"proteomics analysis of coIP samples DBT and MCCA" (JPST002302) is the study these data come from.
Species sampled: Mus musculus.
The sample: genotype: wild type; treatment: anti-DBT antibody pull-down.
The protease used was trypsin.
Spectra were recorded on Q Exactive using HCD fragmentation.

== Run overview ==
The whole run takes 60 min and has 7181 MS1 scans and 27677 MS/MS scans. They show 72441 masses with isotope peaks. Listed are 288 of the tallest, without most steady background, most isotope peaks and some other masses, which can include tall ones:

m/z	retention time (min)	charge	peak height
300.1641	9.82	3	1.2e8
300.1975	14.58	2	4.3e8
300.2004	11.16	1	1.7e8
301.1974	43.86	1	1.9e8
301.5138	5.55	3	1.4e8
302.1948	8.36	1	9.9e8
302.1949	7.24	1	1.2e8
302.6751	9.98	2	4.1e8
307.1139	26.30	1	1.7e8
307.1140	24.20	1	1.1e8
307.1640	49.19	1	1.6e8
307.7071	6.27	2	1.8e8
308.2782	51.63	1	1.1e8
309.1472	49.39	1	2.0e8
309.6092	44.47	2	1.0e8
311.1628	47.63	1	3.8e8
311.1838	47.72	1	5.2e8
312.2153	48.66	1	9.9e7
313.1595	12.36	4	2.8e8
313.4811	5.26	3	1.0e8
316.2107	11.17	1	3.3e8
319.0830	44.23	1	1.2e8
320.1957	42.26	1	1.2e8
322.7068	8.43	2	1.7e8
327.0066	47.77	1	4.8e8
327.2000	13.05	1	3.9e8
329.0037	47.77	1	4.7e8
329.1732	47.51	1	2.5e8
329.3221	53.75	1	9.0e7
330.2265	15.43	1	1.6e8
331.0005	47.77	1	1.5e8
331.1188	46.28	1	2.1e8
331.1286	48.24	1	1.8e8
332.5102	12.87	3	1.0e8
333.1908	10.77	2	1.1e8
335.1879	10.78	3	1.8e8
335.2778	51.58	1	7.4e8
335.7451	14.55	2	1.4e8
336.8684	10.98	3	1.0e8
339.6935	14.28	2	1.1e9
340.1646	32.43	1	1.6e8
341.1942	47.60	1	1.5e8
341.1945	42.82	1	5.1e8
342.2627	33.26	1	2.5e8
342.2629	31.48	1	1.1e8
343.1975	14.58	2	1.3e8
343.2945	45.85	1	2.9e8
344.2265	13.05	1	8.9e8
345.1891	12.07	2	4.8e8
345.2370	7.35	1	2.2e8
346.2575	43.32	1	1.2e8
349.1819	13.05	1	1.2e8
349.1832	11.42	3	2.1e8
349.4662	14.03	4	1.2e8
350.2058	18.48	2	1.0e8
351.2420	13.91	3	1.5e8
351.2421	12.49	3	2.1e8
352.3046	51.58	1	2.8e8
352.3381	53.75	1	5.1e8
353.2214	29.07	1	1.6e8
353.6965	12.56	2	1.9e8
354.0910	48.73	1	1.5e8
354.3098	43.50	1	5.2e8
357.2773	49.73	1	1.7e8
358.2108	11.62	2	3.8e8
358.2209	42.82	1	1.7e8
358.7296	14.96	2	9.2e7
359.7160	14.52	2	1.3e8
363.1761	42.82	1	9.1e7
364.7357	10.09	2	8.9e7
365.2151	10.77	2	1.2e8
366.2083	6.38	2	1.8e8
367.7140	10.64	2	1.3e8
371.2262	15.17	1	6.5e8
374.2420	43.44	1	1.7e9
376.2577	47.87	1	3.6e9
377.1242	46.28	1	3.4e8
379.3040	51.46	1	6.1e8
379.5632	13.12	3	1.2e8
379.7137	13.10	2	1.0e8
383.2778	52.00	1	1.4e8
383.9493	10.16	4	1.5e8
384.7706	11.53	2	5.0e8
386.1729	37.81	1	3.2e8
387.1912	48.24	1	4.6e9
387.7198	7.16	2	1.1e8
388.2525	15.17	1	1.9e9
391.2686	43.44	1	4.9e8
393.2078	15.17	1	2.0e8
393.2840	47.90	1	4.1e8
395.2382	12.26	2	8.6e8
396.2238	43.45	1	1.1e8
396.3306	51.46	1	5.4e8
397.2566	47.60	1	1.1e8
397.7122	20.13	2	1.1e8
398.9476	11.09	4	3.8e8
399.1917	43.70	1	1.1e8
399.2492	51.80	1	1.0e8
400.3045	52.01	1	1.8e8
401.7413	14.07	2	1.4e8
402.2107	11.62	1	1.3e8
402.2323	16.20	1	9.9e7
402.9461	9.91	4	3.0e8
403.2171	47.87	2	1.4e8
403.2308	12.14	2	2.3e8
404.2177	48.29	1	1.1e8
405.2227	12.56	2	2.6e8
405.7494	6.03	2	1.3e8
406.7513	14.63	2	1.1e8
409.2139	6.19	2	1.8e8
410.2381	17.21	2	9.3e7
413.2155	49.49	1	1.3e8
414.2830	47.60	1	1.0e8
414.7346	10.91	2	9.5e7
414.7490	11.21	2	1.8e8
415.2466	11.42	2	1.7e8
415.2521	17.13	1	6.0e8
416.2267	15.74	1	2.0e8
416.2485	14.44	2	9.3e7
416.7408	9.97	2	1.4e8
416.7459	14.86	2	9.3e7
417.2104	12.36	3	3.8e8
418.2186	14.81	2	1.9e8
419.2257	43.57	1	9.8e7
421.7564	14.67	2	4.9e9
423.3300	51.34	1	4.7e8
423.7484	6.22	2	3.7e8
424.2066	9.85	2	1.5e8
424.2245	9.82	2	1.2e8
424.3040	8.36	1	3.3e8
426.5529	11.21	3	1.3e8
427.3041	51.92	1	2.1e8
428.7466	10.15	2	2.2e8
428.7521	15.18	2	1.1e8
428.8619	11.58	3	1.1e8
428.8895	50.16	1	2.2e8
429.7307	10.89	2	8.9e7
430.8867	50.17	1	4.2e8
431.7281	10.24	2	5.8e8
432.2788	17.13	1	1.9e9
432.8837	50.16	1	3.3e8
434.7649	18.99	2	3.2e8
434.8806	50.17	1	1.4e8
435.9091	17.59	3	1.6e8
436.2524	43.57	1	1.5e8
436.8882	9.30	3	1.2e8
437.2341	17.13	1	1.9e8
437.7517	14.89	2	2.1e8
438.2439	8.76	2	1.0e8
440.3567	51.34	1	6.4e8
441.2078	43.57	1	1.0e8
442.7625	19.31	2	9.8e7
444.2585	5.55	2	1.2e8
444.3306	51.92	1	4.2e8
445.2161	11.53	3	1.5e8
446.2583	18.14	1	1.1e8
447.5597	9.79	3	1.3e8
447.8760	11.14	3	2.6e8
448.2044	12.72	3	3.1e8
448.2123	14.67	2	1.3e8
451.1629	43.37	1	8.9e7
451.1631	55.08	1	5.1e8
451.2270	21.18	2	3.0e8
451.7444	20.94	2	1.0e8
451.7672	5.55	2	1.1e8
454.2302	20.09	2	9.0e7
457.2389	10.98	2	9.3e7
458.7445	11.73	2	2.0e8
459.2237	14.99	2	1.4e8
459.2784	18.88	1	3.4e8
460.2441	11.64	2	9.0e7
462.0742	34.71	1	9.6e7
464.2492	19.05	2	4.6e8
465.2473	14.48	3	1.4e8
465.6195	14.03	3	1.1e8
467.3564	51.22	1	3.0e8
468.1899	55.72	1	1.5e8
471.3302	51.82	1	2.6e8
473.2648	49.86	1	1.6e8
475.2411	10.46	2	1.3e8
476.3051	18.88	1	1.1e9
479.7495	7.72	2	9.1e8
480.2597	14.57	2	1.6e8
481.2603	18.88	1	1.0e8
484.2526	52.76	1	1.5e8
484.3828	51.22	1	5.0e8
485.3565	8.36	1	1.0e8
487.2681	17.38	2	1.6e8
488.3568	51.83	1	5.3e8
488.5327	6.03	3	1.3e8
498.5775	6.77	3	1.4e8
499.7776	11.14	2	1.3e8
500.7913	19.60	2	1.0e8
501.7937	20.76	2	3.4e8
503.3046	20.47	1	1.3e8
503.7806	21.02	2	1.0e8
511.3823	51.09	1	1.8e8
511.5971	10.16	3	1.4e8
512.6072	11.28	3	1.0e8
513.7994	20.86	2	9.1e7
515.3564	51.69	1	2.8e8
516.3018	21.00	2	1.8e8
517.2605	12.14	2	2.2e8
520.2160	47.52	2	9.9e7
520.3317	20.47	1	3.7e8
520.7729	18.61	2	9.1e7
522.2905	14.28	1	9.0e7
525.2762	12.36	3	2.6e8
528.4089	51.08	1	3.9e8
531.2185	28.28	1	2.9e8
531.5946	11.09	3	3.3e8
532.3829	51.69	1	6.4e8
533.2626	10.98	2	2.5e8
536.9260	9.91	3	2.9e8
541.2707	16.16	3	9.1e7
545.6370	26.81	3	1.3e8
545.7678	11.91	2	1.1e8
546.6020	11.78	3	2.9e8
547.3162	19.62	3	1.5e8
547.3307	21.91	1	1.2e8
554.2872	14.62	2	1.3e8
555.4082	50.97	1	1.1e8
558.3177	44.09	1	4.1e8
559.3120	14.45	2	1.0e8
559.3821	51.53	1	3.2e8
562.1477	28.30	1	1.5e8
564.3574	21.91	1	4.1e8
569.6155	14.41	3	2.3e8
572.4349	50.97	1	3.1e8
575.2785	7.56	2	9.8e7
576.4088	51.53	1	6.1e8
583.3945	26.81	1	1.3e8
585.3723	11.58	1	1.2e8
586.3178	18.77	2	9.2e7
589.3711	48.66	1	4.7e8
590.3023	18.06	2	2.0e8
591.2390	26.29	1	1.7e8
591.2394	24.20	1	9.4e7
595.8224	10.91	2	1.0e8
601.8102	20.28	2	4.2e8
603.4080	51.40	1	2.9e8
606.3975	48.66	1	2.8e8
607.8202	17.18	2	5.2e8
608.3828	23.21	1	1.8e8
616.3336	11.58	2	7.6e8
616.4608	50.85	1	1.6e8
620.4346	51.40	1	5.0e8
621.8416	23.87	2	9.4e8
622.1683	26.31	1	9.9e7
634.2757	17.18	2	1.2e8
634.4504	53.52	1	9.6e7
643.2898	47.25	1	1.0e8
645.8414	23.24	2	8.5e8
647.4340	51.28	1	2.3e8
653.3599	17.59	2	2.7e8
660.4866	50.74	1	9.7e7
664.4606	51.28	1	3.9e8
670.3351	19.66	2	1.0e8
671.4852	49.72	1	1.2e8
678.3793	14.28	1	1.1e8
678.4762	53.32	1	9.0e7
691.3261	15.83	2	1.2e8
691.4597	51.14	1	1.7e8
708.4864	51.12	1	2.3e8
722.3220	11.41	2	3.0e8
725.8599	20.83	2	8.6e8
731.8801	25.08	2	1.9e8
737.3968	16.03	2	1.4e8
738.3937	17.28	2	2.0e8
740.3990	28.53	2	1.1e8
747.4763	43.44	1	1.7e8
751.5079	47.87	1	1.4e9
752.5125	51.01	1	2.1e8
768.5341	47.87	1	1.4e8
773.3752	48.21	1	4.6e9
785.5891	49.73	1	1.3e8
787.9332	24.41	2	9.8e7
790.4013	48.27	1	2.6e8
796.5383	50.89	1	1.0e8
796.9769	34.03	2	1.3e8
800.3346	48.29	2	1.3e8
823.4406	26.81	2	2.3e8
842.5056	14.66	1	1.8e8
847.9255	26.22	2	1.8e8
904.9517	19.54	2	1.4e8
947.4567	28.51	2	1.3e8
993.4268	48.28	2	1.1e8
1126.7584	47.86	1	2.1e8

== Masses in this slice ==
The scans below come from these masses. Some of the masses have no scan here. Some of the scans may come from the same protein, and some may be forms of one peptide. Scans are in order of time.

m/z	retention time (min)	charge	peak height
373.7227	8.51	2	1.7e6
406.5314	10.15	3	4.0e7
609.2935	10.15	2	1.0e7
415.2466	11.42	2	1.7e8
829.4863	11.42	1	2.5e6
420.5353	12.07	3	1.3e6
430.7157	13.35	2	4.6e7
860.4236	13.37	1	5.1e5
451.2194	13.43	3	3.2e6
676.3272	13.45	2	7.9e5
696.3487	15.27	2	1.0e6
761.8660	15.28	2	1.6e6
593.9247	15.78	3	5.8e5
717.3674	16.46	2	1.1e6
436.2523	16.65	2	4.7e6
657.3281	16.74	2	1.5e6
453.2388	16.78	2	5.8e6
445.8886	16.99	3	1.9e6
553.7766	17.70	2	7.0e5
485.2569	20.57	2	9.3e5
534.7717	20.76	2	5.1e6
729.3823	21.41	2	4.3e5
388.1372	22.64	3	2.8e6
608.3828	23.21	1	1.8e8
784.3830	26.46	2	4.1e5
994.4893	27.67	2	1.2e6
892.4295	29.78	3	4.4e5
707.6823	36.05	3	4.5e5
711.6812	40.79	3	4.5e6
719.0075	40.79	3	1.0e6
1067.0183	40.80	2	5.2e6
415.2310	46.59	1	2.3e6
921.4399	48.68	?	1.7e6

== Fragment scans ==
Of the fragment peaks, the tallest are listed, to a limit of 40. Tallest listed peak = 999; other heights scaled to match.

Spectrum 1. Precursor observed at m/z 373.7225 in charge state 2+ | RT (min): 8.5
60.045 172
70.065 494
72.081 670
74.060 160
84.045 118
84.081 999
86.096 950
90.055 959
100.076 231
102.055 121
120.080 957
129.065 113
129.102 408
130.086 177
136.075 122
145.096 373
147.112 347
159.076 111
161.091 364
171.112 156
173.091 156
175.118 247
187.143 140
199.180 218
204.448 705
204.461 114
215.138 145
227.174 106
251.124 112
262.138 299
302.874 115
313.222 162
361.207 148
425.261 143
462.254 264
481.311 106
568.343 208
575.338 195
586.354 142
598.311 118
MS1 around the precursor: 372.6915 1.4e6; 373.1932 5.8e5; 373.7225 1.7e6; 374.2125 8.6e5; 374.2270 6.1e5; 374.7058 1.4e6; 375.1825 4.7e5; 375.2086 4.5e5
Peak assignments: 60.045 [S immonium] | 72.081 [V immonium] | 84.081 [K-NH3 immonium] | 86.096 [L/I immonium] | 90.055 [y(1)] | 161.091 [y(2)] | 313.222 [b(3)] | 481.311 [b(5)-H2O] | 568.343 [b(6)-H2O] | 586.354 [b(6)]
Top candidate: KLAVSSAA
Conf.: fairly confident

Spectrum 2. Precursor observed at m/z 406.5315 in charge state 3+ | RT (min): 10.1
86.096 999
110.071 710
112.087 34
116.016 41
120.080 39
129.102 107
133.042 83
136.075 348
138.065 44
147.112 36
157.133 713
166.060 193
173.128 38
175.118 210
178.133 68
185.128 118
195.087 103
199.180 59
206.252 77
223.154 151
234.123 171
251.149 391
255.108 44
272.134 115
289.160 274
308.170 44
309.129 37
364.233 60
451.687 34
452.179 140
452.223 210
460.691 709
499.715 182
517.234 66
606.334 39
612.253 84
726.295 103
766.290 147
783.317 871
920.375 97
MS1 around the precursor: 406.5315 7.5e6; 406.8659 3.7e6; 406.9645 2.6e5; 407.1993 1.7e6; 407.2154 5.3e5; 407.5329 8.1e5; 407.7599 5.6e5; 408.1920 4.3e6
Peak assignments: 86.096 [L/I immonium] | 110.071 [H immonium] | 112.087 [R-NH3 immonium] | 133.042 [C(cam) immonium] | 136.075 [Y immonium] | 157.133 [a(2)] | 175.118 [y(1)] | 185.128 [b(2)] | 195.087 [internal HG] | 223.154 [internal LH-CO] | 251.149 [internal LH] | 272.134 [y(2)-NH3] | 289.160 [y(2)] | 308.170 [internal LHG] | 309.129 [internal HGN] | 364.233 [internal LLH] | 452.179 [y(7)-NH3++] | 452.223 [y(3)] | 460.691 [y(7)++] | 517.234 [y(8)++] | 606.334 [b(6)] | 612.253 [y(4)] | 726.295 [y(5)] | 766.290 [y(6)-NH3] | 783.317 [y(6)] | 920.375 [y(7)]
Top candidate: ALLHGNC(cam)YNR
Conf.: confident

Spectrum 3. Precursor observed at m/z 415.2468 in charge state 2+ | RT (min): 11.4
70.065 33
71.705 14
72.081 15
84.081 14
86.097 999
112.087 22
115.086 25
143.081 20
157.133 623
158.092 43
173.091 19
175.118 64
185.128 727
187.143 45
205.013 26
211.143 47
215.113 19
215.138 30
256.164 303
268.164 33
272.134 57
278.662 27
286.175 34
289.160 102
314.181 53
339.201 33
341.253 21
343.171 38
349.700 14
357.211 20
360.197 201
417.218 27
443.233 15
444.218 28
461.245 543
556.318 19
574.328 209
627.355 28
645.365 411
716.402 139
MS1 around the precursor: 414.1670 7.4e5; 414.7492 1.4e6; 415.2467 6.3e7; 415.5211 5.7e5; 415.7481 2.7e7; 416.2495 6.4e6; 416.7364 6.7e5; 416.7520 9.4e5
Peak assignments: 86.097 [L/I immonium] | 112.087 [R-NH3 immonium] | 115.086 [internal AA-CO] | 143.081 [internal AA] | 157.133 [a(2)] | 158.092 [y(1)-NH3] | 173.091 [internal TA] | 175.118 [y(1)] | 185.128 [b(2)] | 187.143 [internal LT-CO] | 215.113 [y(2)-NH3] | 215.138 [internal LT] | 256.164 [b(3)] | 268.164 [internal ALT-H2O] | 272.134 [y(3)-NH3] | 278.662 [y(6)-H2O++] | 286.175 [internal ALT] | 289.160 [y(3)] | 314.181 [y(7)-H2O++] | 343.171 [y(4)-NH3] | 349.700 [y(8)-H2O++] | 357.211 [internal AALT] | 360.197 [y(4)] | 443.233 [y(5)-H2O] | 444.218 [y(5)-NH3] | 461.245 [y(5)] | 556.318 [y(6)-H2O] | 574.328 [y(6)] | 627.355 [y(7)-H2O] | 645.365 [y(7)] | 716.402 [y(8)]
Top candidate: LAALTAGGR
Conf.: confident

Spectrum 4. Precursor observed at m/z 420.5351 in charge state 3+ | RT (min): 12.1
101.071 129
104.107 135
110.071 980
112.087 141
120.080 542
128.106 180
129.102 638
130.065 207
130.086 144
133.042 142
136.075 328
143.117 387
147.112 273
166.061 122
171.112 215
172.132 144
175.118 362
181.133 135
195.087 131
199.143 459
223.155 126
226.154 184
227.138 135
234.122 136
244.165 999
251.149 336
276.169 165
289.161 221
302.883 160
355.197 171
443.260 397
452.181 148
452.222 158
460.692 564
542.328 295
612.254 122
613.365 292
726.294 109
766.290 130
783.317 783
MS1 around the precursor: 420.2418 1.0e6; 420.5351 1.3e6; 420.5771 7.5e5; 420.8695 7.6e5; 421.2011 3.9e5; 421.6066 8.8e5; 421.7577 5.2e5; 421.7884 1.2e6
Relative to scan 2, the neutral mass is about 42.01 Da heavier. The peaks in common include that scan's y(1), y(2), y(3), y(4), y(5), y(6) and y(7)++. Moved by the same mass: scan 2's b(2) to 227.138.
Peak assignments: 110.071 [H immonium] | 112.087 [R-NH3 immonium] | 133.042 [C(cam) immonium] | 136.075 [Y immonium] | 175.118 [y(1)] | 199.143 [a(2)] | 227.138 [b(2)] | 289.161 [y(2)] | 452.181 [y(7)-NH3++] | 452.222 [y(3)] | 460.692 [y(7)++] | 612.254 [y(4)] | 726.294 [y(5)] | 766.290 [y(6)-NH3] | 783.317 [y(6)]
Top candidate: (ac)-ALLHGNC(cam)YNR
Conf.: fairly confident

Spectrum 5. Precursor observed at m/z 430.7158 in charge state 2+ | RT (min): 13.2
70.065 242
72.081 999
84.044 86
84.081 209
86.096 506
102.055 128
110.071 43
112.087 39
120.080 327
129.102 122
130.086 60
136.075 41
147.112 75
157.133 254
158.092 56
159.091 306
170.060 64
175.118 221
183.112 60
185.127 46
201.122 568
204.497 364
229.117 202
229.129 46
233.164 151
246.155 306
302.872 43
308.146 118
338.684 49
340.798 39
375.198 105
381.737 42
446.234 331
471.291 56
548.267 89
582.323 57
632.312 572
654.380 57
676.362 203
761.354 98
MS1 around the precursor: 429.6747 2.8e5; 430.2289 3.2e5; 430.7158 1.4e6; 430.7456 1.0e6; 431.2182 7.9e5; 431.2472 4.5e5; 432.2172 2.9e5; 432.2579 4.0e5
Peak assignments: 72.081 [V immonium] | 84.044 [E-H2O immonium] | 102.055 [E immonium] | 112.087 [R-NH3 immonium] | 158.092 [y(1)-NH3] | 159.091 [W immonium] | 175.118 [y(1)] | 201.122 [a(2)] | 229.117 [b(2)] | 229.129 [y(2)-NH3] | 246.155 [y(2)] | 308.146 [y(5)-NH3++] | 375.198 [y(3)] | 446.234 [y(4)] | 632.312 [y(5)] | 761.354 [y(6)]
Top candidate: VEWAEAR
Conf.: confident

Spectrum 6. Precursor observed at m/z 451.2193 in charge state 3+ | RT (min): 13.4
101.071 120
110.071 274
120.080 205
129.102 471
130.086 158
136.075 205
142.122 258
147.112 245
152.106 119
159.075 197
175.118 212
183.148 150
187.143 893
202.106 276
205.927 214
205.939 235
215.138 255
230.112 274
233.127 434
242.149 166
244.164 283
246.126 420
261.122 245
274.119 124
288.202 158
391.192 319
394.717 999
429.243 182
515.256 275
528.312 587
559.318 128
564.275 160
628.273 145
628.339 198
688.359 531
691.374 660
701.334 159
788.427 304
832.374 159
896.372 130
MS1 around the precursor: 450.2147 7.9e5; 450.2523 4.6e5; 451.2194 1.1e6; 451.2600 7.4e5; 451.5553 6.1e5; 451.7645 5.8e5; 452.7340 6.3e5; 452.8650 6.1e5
Peak assignments: 110.071 [H immonium] | 129.102 [y(1)-H2O] | 130.086 [y(1)-NH3] | 136.075 [Y immonium] | 147.112 [y(1)] | 187.143 [a(2)] | 215.138 [b(2)] | 230.112 [internal TGA] | 242.149 [internal GAI] | 244.164 [a(3)] | 564.275 [y(5)-CH4SO] | 628.273 [y(5)] | 701.334 [y(6)-CH4SO] | 832.374 [y(7)-CH4SO] | 896.372 [y(7)]
Top candidate: LTGAIMHYGNM(ox)K
Conf.: fairly confident

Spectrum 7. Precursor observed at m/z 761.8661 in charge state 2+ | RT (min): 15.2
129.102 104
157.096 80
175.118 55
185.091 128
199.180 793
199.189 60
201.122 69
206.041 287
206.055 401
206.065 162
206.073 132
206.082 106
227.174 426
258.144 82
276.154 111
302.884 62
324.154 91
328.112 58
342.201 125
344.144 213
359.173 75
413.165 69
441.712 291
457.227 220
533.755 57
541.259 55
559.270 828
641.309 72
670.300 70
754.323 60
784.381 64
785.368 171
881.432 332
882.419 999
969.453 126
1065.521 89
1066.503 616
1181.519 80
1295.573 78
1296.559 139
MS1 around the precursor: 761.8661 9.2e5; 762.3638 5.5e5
Peak assignments: 129.102 [y(1)-H2O] | 157.096 [internal PS-CO] | 185.091 [internal PS] | 199.180 [a(2)] | 227.174 [b(2)] | 258.144 [y(2)-H2O] | 276.154 [y(2)] | 324.154 [internal PPQ(deam)] | 328.112 [internal DDP] | 342.201 [b(3)] | 344.144 [internal LDD] | 413.165 [internal Q(deam)PGE] | 441.712 [y(8)++] | 457.227 [b(4)] | 533.755 [y(10)++] | 541.259 [y(5)-H2O] | 559.270 [y(5)] | 641.309 [b(6)] | 670.300 [y(6)-H2O] | 785.368 [y(7)] | 882.419 [y(8)] | 969.453 [y(9)] | 1066.503 [y(10)] | 1181.519 [y(11)] | 1296.559 [y(12)]
Top candidate: ILDDPSPPQ(deam)PGEEK
Conf.: fairly confident

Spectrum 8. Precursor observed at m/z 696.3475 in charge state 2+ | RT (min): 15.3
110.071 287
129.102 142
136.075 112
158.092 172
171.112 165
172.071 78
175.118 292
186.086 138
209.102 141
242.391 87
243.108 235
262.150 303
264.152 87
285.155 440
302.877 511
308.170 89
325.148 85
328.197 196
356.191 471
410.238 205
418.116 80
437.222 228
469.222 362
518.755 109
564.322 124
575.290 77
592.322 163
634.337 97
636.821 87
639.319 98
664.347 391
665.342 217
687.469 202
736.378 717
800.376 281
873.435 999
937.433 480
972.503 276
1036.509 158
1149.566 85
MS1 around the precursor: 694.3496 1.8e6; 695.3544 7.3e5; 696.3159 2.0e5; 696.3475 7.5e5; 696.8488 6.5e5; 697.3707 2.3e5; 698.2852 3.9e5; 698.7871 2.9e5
Peak assignments: 110.071 [H immonium] | 136.075 [Y immonium] | 158.092 [y(1)-NH3] | 171.112 [b(2)] | 175.118 [y(1)] | 243.108 [internal GNA] | 285.155 [b(3)] | 308.170 [internal AVH] | 328.197 [a(4)] | 356.191 [b(4)] | 437.222 [y(7)-CH4SO++] | 469.222 [y(7)++] | 518.755 [y(8)++] | 564.322 [a(6)] | 575.290 [b(6)-NH3] | 592.322 [b(6)] | 664.347 [precursor-CH4SO++] | 665.342 [y(5)-CH4SO] | 736.378 [y(6)-CH4SO] | 800.376 [y(6)] | 873.435 [y(7)-CH4SO] | 937.433 [y(7)] | 972.503 [y(8)-CH4SO] | 1036.509 [y(8)]
Top candidate: LGNAVHAMIM(ox)YR
Conf.: tentative
Lower-ranked matches: LGNAVHAM(ox)IMYR (tentative)

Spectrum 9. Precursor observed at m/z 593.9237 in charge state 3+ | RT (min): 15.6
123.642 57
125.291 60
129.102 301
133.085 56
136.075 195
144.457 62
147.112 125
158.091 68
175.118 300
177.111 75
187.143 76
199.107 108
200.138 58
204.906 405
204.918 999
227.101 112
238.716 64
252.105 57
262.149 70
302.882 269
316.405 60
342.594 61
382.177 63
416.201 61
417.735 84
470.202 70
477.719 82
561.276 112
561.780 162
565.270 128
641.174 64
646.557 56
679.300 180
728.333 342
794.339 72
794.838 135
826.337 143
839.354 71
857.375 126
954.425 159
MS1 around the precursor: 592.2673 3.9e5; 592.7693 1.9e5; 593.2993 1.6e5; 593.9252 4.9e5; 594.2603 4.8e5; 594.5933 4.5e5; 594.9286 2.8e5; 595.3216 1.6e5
Peak assignments: 136.075 [Y immonium] | 158.091 [y(1)-NH3] | 175.118 [y(1)] | 199.107 [b(2)-NH3] | 477.719 [y(7)++] | 565.270 [y(4)] | 679.300 [b(6)] | 728.333 [y(5)] | 826.337 [b(7)] | 857.375 [y(6)] | 954.425 [y(7)]
Top candidate: KSGYQDM(ox)PEYENFR
Conf.: fairly confident

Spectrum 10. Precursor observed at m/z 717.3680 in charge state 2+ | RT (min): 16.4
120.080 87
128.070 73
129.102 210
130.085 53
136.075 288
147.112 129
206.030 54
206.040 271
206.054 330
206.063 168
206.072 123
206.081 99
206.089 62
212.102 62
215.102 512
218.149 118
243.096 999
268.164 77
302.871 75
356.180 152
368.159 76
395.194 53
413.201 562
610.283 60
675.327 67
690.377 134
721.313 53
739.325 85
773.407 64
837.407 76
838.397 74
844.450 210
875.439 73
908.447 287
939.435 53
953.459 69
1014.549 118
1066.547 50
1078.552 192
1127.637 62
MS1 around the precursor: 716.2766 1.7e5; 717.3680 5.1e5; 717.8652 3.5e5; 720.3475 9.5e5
Peak assignments: 129.102 [y(1)-H2O] | 130.085 [y(1)-NH3] | 147.112 [y(1)] | 215.102 [a(2)] | 218.149 [y(2)] | 243.096 [b(2)] | 356.180 [b(3)] | 395.194 [b(4)-H2O] | 413.201 [b(4)] | 690.377 [y(8)] | 773.407 [y(9)-CH4SO] | 837.407 [y(9)] | 844.450 [y(10)-CH4SO] | 908.447 [y(10)] | 1014.549 [y(12)-CH4SO] | 1078.552 [y(12)] | 1127.637 [y(13)-CH4SO]
Top candidate: (ac)-AEIGIAM(ox)GSGTAVAK
Conf.: fairly confident

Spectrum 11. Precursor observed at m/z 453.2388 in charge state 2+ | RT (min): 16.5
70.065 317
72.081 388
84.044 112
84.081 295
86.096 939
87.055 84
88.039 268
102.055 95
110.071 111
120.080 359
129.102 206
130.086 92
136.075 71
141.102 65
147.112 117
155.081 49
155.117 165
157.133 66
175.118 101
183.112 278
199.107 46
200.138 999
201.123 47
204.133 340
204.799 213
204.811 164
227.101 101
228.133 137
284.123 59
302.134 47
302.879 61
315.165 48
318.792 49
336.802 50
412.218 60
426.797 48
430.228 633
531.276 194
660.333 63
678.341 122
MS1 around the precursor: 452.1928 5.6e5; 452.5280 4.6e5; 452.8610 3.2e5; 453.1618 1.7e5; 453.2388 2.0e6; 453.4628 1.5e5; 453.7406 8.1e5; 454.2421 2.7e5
Peak assignments: 70.065 [P immonium] | 84.044 [E-H2O immonium] | 84.081 [K-NH3 immonium] | 86.096 [L/I immonium] | 87.055 [a(1)] | 102.055 [E immonium] | 120.080 [F immonium] | 129.102 [y(1)-H2O] | 130.086 [y(1)-NH3] | 147.112 [y(1)] | 199.107 [internal TP] | 200.138 [a(2)] | 204.133 [y(2)] | 227.101 [internal PE] | 228.133 [b(2)] | 284.123 [internal PEG] | 315.165 [y(3)-H2O] | 412.218 [y(4)-H2O] | 430.228 [y(4)] | 531.276 [y(5)] | 660.333 [y(6)-H2O] | 678.341 [y(6)]
Top candidate: NLFTPEGK
Conf.: confident

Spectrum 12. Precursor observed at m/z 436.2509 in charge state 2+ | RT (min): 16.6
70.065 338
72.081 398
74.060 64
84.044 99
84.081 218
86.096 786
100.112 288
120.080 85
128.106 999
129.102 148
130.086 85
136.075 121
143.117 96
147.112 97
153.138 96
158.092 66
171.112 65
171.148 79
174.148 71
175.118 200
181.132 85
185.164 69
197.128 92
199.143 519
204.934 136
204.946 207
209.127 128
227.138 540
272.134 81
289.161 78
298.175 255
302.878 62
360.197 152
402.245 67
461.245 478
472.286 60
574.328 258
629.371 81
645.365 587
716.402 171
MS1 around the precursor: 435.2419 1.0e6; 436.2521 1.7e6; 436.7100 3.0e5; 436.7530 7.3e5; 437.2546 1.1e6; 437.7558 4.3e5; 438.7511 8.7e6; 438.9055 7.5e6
Relative to scan 3, this peptide measures about 42.01 Da heavier. The peaks in common include scan 3's y(1), y(3), y(4), y(5), y(6), y(7) and y(8). Shifted by that mass: that scan's b(2) to 227.138, b(3) to 298.175.
Peak assignments: 74.060 [T immonium] | 86.096 [L/I immonium] | 128.106 [a(1)] | 158.092 [y(1)-NH3] | 175.118 [y(1)] | 199.143 [a(2)] | 209.127 [b(2)-H2O] | 227.138 [b(2)] | 272.134 [y(3)-NH3] | 289.161 [y(3)] | 298.175 [b(3)] | 360.197 [y(4)] | 461.245 [y(5)] | 574.328 [y(6)] | 645.365 [y(7)] | 716.402 [y(8)]
Top candidate: (ac)-LAALTAGGR
Conf.: fairly confident

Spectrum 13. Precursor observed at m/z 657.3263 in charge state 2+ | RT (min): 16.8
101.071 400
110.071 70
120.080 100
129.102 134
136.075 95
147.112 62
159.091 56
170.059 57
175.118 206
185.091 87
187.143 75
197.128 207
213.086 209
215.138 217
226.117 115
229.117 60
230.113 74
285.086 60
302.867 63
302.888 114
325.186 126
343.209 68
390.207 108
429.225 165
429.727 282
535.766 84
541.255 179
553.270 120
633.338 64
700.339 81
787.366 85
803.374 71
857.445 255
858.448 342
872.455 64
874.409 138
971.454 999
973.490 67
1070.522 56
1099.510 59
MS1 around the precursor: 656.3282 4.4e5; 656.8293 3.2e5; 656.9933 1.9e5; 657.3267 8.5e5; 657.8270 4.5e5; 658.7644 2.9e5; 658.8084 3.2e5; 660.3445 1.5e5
Peak assignments: 101.071 [Q immonium] | 120.080 [F immonium] | 136.075 [Y immonium] | 175.118 [y(1)] | 185.091 [internal PS] | 187.143 [a(2)] | 197.128 [b(2)-H2O] | 215.138 [b(2)] | 226.117 [internal QP] | 230.113 [internal TQ] | 325.186 [b(3)-H2O] | 390.207 [y(3)] | 541.255 [y(9)-H2O++] | 553.270 [y(4)] | 700.339 [y(5)] | 787.366 [y(6)] | 874.409 [y(7)] | 971.454 [y(8)] | 1099.510 [y(9)]
Top candidate: LTQPSSFYSQR
Conf.: confident

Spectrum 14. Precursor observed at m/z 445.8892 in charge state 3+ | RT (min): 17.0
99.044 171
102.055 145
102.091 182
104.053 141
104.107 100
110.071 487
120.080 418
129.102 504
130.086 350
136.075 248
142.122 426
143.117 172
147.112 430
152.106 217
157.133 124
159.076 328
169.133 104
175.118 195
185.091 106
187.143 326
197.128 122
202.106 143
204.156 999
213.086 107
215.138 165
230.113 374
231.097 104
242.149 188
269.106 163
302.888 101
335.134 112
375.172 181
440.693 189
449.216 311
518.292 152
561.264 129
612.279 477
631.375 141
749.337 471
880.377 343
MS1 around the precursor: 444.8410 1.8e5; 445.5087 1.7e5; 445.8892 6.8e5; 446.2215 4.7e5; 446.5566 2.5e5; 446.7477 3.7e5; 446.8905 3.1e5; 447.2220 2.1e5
Relative to scan 6, the neutral mass is about 15.99 Da lighter. Shared peaks include that scan's b(2) and y(1). Moved by the same mass: scan 6's y(5) to 612.279, y(7) to 880.377.
Peak assignments: 104.053 [M immonium] | 110.071 [H immonium] | 129.102 [y(1)-H2O] | 130.086 [y(1)-NH3] | 136.075 [Y immonium] | 147.112 [y(1)] | 159.076 [internal TG] | 187.143 [a(2)] | 197.128 [b(2)-H2O] | 215.138 [b(2)] | 230.113 [internal TGA] | 242.149 [internal GAI] | 269.106 [internal MH] | 335.134 [internal YGN] | 375.172 [y(6)++] | 440.693 [y(7)++] | 449.216 [y(4)] | 561.264 [y(10)++] | 612.279 [y(5)] | 749.337 [y(6)] | 880.377 [y(7)]
Top candidate: LTGAIMHYGNMK
Conf.: confident

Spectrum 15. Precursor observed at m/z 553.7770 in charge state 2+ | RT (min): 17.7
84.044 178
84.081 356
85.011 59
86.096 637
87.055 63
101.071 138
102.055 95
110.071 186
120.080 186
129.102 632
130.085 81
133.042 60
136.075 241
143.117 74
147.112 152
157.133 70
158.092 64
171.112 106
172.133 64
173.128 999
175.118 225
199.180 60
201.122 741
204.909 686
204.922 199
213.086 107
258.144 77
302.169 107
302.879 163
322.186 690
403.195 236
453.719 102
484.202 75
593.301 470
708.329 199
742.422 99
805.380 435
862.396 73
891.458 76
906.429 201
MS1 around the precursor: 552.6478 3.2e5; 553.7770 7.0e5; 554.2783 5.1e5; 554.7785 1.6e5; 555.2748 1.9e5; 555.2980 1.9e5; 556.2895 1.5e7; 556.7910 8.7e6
Peak assignments: 120.080 [F immonium] | 158.092 [y(1)-NH3] | 173.128 [a(2)] | 175.118 [y(1)] | 201.122 [b(2)] | 213.086 [internal PD] | 302.169 [b(3)] | 322.186 [y(2)] | 403.195 [y(7)++] | 453.719 [y(8)++] | 484.202 [internal PDGVD] | 593.301 [y(5)] | 708.329 [y(6)] | 805.380 [y(7)] | 906.429 [y(8)]
Top candidate: TVTPDGVDFR
Conf.: confident

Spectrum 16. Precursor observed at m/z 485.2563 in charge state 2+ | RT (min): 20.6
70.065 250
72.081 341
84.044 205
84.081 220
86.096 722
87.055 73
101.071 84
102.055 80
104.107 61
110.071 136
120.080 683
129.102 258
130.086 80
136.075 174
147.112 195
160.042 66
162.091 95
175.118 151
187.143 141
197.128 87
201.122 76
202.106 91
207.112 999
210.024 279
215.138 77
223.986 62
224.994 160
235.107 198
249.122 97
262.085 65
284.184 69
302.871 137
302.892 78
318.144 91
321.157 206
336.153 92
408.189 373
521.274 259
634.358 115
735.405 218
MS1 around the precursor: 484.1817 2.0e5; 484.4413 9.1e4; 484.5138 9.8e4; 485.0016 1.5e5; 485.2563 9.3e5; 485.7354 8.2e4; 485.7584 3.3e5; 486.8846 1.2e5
Peak assignments: 84.081 [K-NH3 immonium] | 86.096 [L/I immonium] | 120.080 [F immonium] | 129.102 [y(1)-H2O] | 130.086 [y(1)-NH3] | 147.112 [y(1)] | 187.143 [internal TL-CO] | 197.128 [internal TL-H2O] | 201.122 [internal IS] | 207.112 [a(2)] | 215.138 [internal TL] | 235.107 [b(2)] | 249.122 [internal FT] | 262.085 [internal SC(pam)] | 318.144 [b(3)-H2O] | 321.157 [y(2)] | 336.153 [b(3)] | 408.189 [y(3)] | 521.274 [y(4)] | 634.358 [y(5)] | 735.405 [y(6)]
Top candidate: SFTLISC(pam)K
Conf.: fairly confident

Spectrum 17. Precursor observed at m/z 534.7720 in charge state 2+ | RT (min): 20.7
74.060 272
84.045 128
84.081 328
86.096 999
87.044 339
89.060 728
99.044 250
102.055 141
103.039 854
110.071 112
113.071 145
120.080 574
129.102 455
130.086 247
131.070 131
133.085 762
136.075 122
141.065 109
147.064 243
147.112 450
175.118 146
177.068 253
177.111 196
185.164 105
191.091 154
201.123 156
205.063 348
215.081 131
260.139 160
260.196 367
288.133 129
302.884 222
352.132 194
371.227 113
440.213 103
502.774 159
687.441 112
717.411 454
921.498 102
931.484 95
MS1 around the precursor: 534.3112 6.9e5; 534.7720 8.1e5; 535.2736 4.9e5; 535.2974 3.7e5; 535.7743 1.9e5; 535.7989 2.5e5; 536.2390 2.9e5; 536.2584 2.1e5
Peak assignments: 74.060 [T immonium] | 84.045 [E-H2O immonium] | 84.081 [K-NH3 immonium] | 86.096 [L/I immonium] | 102.055 [E immonium] | 120.080 [F immonium] | 129.102 [y(1)-H2O] | 130.086 [y(1)-NH3] | 141.065 [b(2)-CH4SO] | 147.112 [y(1)] | 177.068 [a(2)] | 205.063 [b(2)] | 260.196 [y(2)] | 288.133 [b(3)-CH4SO] | 352.132 [b(3)] | 371.227 [y(3)-H2O] | 502.774 [precursor-CH4SO++] | 717.411 [y(7)] | 921.498 [y(9)]
Top candidate: M(ox)GFGGTLEIK
Conf.: confident

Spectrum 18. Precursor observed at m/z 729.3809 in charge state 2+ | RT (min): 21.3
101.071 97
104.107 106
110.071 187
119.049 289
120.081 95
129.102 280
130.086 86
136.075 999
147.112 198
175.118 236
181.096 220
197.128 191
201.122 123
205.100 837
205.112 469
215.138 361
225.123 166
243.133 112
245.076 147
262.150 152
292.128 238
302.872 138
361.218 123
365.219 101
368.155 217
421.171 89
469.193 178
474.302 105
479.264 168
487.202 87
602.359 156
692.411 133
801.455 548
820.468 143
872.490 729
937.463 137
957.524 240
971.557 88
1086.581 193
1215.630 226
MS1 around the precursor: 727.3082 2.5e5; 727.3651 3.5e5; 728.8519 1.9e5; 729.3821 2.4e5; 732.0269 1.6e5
Peak assignments: 101.071 [Q immonium] | 175.118 [y(1)] | 215.138 [a(2)] | 225.123 [b(2)-H2O] | 243.133 [b(2)] | 262.150 [y(2)] | 361.218 [y(3)] | 469.193 [b(4)-H2O] | 474.302 [y(4)] | 487.202 [b(4)] | 602.359 [y(5)] | 801.455 [y(7)] | 872.490 [y(8)] | 971.557 [y(9)] | 1086.581 [y(10)] | 1215.630 [y(11)]
Top candidate: ELEDVAAQQLVSR
Conf.: confident

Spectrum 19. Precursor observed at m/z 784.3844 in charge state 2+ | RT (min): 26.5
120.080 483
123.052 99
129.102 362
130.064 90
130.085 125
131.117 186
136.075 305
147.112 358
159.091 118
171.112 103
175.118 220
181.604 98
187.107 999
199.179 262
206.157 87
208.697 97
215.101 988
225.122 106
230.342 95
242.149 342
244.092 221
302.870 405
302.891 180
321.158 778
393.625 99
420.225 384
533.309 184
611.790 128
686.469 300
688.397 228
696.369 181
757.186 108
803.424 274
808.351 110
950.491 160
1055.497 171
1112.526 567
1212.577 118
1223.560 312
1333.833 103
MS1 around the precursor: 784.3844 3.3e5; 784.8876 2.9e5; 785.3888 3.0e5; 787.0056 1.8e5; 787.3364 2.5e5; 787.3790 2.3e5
Peak assignments: 129.102 [y(1)-H2O] | 130.085 [y(1)-NH3] | 136.075 [Y immonium] | 147.112 [y(1)] | 187.107 [a(2)] | 215.101 [b(2)] | 242.149 [internal LQ] | 321.158 [y(2)] | 420.225 [y(3)] | 533.309 [y(4)] | 611.790 [y(10)-H2O++] | 696.369 [y(5)] | 1055.497 [y(8)] | 1112.526 [y(9)] | 1223.560 [y(10)-NH3]
Top candidate: DVLQGTEEYLVC(pam)K
Conf.: fairly confident

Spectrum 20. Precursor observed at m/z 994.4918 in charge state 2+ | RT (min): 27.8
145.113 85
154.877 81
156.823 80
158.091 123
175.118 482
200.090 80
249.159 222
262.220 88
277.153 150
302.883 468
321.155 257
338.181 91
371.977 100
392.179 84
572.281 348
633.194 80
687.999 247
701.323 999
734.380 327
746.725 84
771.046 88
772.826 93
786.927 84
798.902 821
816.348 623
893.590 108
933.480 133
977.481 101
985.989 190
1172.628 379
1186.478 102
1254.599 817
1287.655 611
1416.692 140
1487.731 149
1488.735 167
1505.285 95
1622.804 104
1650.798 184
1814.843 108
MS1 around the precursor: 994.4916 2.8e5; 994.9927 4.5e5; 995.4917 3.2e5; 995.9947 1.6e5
Peak assignments: 158.091 [y(1)-NH3] | 175.118 [y(1)] | 249.159 [a(2)] | 277.153 [b(2)] | 321.155 [y(2)-NH3] | 338.181 [y(2)] | 392.179 [b(3)] | 572.281 [y(4)] | 701.323 [y(5)] | 734.380 [b(6)] | 798.902 [y(13)++] | 816.348 [y(6)] | 1172.628 [b(10)] | 1254.599 [y(10)] | 1287.655 [b(11)] | 1416.692 [b(12)] | 1487.731 [b(13)] | 1488.735 [b(13) isotope] | 1622.804 [a(14)] | 1650.798 [b(14)]
Top candidate: YLDSVRPLLDDEAYYR
Conf.: confident

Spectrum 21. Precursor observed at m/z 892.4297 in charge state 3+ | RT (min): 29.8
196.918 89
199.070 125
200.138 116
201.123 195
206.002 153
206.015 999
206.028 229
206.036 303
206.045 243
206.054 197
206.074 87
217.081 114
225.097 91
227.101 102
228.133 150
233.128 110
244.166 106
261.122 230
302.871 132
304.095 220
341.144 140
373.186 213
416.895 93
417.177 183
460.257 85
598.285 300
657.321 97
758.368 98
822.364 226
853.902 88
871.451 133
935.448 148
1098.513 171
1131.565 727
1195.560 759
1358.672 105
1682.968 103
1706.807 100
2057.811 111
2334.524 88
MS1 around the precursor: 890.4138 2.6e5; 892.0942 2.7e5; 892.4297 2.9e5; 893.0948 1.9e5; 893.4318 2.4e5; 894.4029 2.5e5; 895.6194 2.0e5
Peak assignments: none made
Top candidate: no peptide assigned

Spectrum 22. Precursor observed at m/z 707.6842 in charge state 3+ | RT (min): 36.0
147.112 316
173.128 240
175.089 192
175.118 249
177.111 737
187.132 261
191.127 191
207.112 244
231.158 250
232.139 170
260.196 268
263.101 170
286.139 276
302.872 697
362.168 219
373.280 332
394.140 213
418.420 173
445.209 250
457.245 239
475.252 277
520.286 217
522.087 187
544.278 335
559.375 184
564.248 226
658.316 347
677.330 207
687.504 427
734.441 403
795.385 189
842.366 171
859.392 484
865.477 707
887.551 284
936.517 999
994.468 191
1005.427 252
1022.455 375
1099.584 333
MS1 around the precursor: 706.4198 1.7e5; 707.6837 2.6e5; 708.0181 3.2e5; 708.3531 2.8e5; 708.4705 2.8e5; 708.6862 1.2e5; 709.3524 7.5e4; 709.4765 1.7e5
Peak assignments: 147.112 [y(1)] | 260.196 [y(2)] | 263.101 [internal DF] | 362.168 [internal DFV] | 373.280 [y(3)] | 394.140 [internal MDF] | 445.209 [b(4)] | 457.245 [internal PLM(ox)V] | 475.252 [internal DFVL] | 544.278 [b(5)] | 658.316 [b(6)] | 734.441 [y(6)] | 842.366 [b(8)-NH3] | 859.392 [b(8)] | 865.477 [y(7)] | 936.517 [y(8)] | 1005.427 [b(9)-NH3] | 1022.455 [b(9)] | 1099.584 [y(9)]
Top candidate: SPLM(ox)VNSNYYAMDFVLIK
Conf.: confident

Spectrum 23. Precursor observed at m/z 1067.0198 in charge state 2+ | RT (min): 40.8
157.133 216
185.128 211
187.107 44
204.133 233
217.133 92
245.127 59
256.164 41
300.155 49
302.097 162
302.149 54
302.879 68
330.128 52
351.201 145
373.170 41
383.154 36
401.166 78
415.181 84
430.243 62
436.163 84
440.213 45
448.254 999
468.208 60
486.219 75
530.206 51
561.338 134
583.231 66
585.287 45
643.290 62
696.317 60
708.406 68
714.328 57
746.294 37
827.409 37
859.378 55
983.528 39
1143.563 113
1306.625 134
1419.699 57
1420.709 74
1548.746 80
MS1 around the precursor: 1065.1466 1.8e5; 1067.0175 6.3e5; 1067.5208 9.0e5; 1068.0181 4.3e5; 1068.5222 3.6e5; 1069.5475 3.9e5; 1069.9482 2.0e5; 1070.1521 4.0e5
Peak assignments: 157.133 [a(2)] | 185.128 [b(2)] | 187.107 [y(2)-NH3] | 204.133 [y(2)] | 217.133 [internal PF-CO] | 245.127 [internal PF] | 256.164 [b(3)] | 300.155 [internal LAD] | 302.097 [internal ADD] | 302.149 [internal PFG] | 330.128 [internal DDV] | 351.201 [y(3)] | 401.166 [internal ADDV] | 415.181 [internal LADD] | 430.243 [y(4)-H2O] | 436.163 [internal C(cam)FQ] | 448.254 [y(4)] | 468.208 [b(5)-H2O] | 486.219 [b(5)] | 561.338 [y(5)] | 583.231 [internal C(cam)FQF] | 585.287 [b(6)] | 696.317 [b(7)-H2O] | 708.406 [y(6)] | 714.328 [b(7)] | 827.409 [b(8)] | 983.528 [y(8)] | 1143.563 [y(9)] | 1306.625 [y(10)] | 1419.699 [y(11)] | 1420.709 [y(11) isotope] | 1548.746 [y(12)]
Top candidate: ALADDVELYC(cam)FQFLPFGK
Conf.: confident

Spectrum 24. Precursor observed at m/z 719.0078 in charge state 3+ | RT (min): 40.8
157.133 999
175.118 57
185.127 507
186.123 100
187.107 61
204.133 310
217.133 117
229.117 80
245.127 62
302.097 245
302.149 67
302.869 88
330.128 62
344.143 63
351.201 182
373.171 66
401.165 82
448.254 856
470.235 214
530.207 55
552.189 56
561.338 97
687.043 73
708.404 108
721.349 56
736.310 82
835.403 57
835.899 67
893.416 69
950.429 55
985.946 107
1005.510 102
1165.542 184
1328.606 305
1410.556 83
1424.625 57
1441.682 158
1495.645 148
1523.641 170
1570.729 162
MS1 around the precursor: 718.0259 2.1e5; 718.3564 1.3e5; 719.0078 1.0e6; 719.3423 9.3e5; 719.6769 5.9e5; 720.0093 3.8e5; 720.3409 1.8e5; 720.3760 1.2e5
Peak assignments: none made
Top candidate: not identified

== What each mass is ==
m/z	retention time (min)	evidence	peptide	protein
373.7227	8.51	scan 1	KLAVSSAA	Sec23a
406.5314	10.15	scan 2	ALLHGNC(cam)YNR	Cpt1b
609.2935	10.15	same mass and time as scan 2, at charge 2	ALLHGNC(cam)YNR	Cpt1b
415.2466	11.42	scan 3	LAALTAGGR	Cpt1b
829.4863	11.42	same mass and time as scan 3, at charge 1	LAALTAGGR	Cpt1b
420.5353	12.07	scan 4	(ac)-ALLHGNC(cam)YNR	Cpt1b
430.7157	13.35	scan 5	VEWAEAR	Cpt1b
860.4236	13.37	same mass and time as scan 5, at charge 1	VEWAEAR	Cpt1b
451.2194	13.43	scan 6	LTGAIMHYGNM(ox)K	Myh6
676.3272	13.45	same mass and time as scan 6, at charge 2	LTGAIMHYGNM(ox)K	Myh6
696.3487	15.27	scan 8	LGNAVHAMIM(ox)YR (site uncertain)	Cpt1b
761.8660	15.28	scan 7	ILDDPSPPQ(deam)PGEEK	Cpt1b
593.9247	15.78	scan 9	KSGYQDM(ox)PEYENFR	Sec23a
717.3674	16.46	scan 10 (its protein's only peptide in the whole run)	(ac)-AEIGIAM(ox)GSGTAVAK	Atp2a1 (or a close relative) (rests on one peptide)
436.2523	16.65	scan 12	(ac)-LAALTAGGR	Cpt1b
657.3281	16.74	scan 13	LTQPSSFYSQR	Spg7
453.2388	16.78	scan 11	NLFTPEGK	Slc25a20
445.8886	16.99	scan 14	LTGAIMHYGNMK	Myh6
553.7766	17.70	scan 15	TVTPDGVDFR	Cpt1b
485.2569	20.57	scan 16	SFTLISC(pam)K	Cpt1b
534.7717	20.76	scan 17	M(ox)GFGGTLEIK	Sec23a
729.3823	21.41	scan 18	ELEDVAAQQLVSR	Perm1
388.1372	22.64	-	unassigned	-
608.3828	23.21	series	probably an ethoxylated polymer, one of a series with steps of C2H4O	-
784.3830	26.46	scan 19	DVLQGTEEYLVC(pam)K	-
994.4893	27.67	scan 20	YLDSVRPLLDDEAYYR	Cpt1b
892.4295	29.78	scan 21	unassigned	-
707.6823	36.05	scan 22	SPLM(ox)VNSNYYAMDFVLIK	Cpt1b
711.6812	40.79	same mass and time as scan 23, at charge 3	ALADDVELYC(cam)FQFLPFGK	Cpt1b
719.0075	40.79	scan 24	unassigned	-
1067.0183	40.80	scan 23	ALADDVELYC(cam)FQFLPFGK	Cpt1b
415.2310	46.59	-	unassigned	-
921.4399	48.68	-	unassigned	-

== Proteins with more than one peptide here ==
- Scans 1, 9 and 17: 3 peptides of Protein transport protein Sec23A (Sec23a, Q01405). These scans cover residues 400-409, 669-682 and 758-765 of its 765 residues.
- Scans 2, 3, 4, 5, 7, 8, 12, 15, 16, 20, 22 and 23: 10 peptides of Carnitine O-palmitoyltransferase 1, muscle isoform (Cpt1b, Q924X2). These scans cover residues 13-22, 188-203, 248-265, 274-285, 367-396, 442-451, 456-463 and 539-556 of its 772 residues.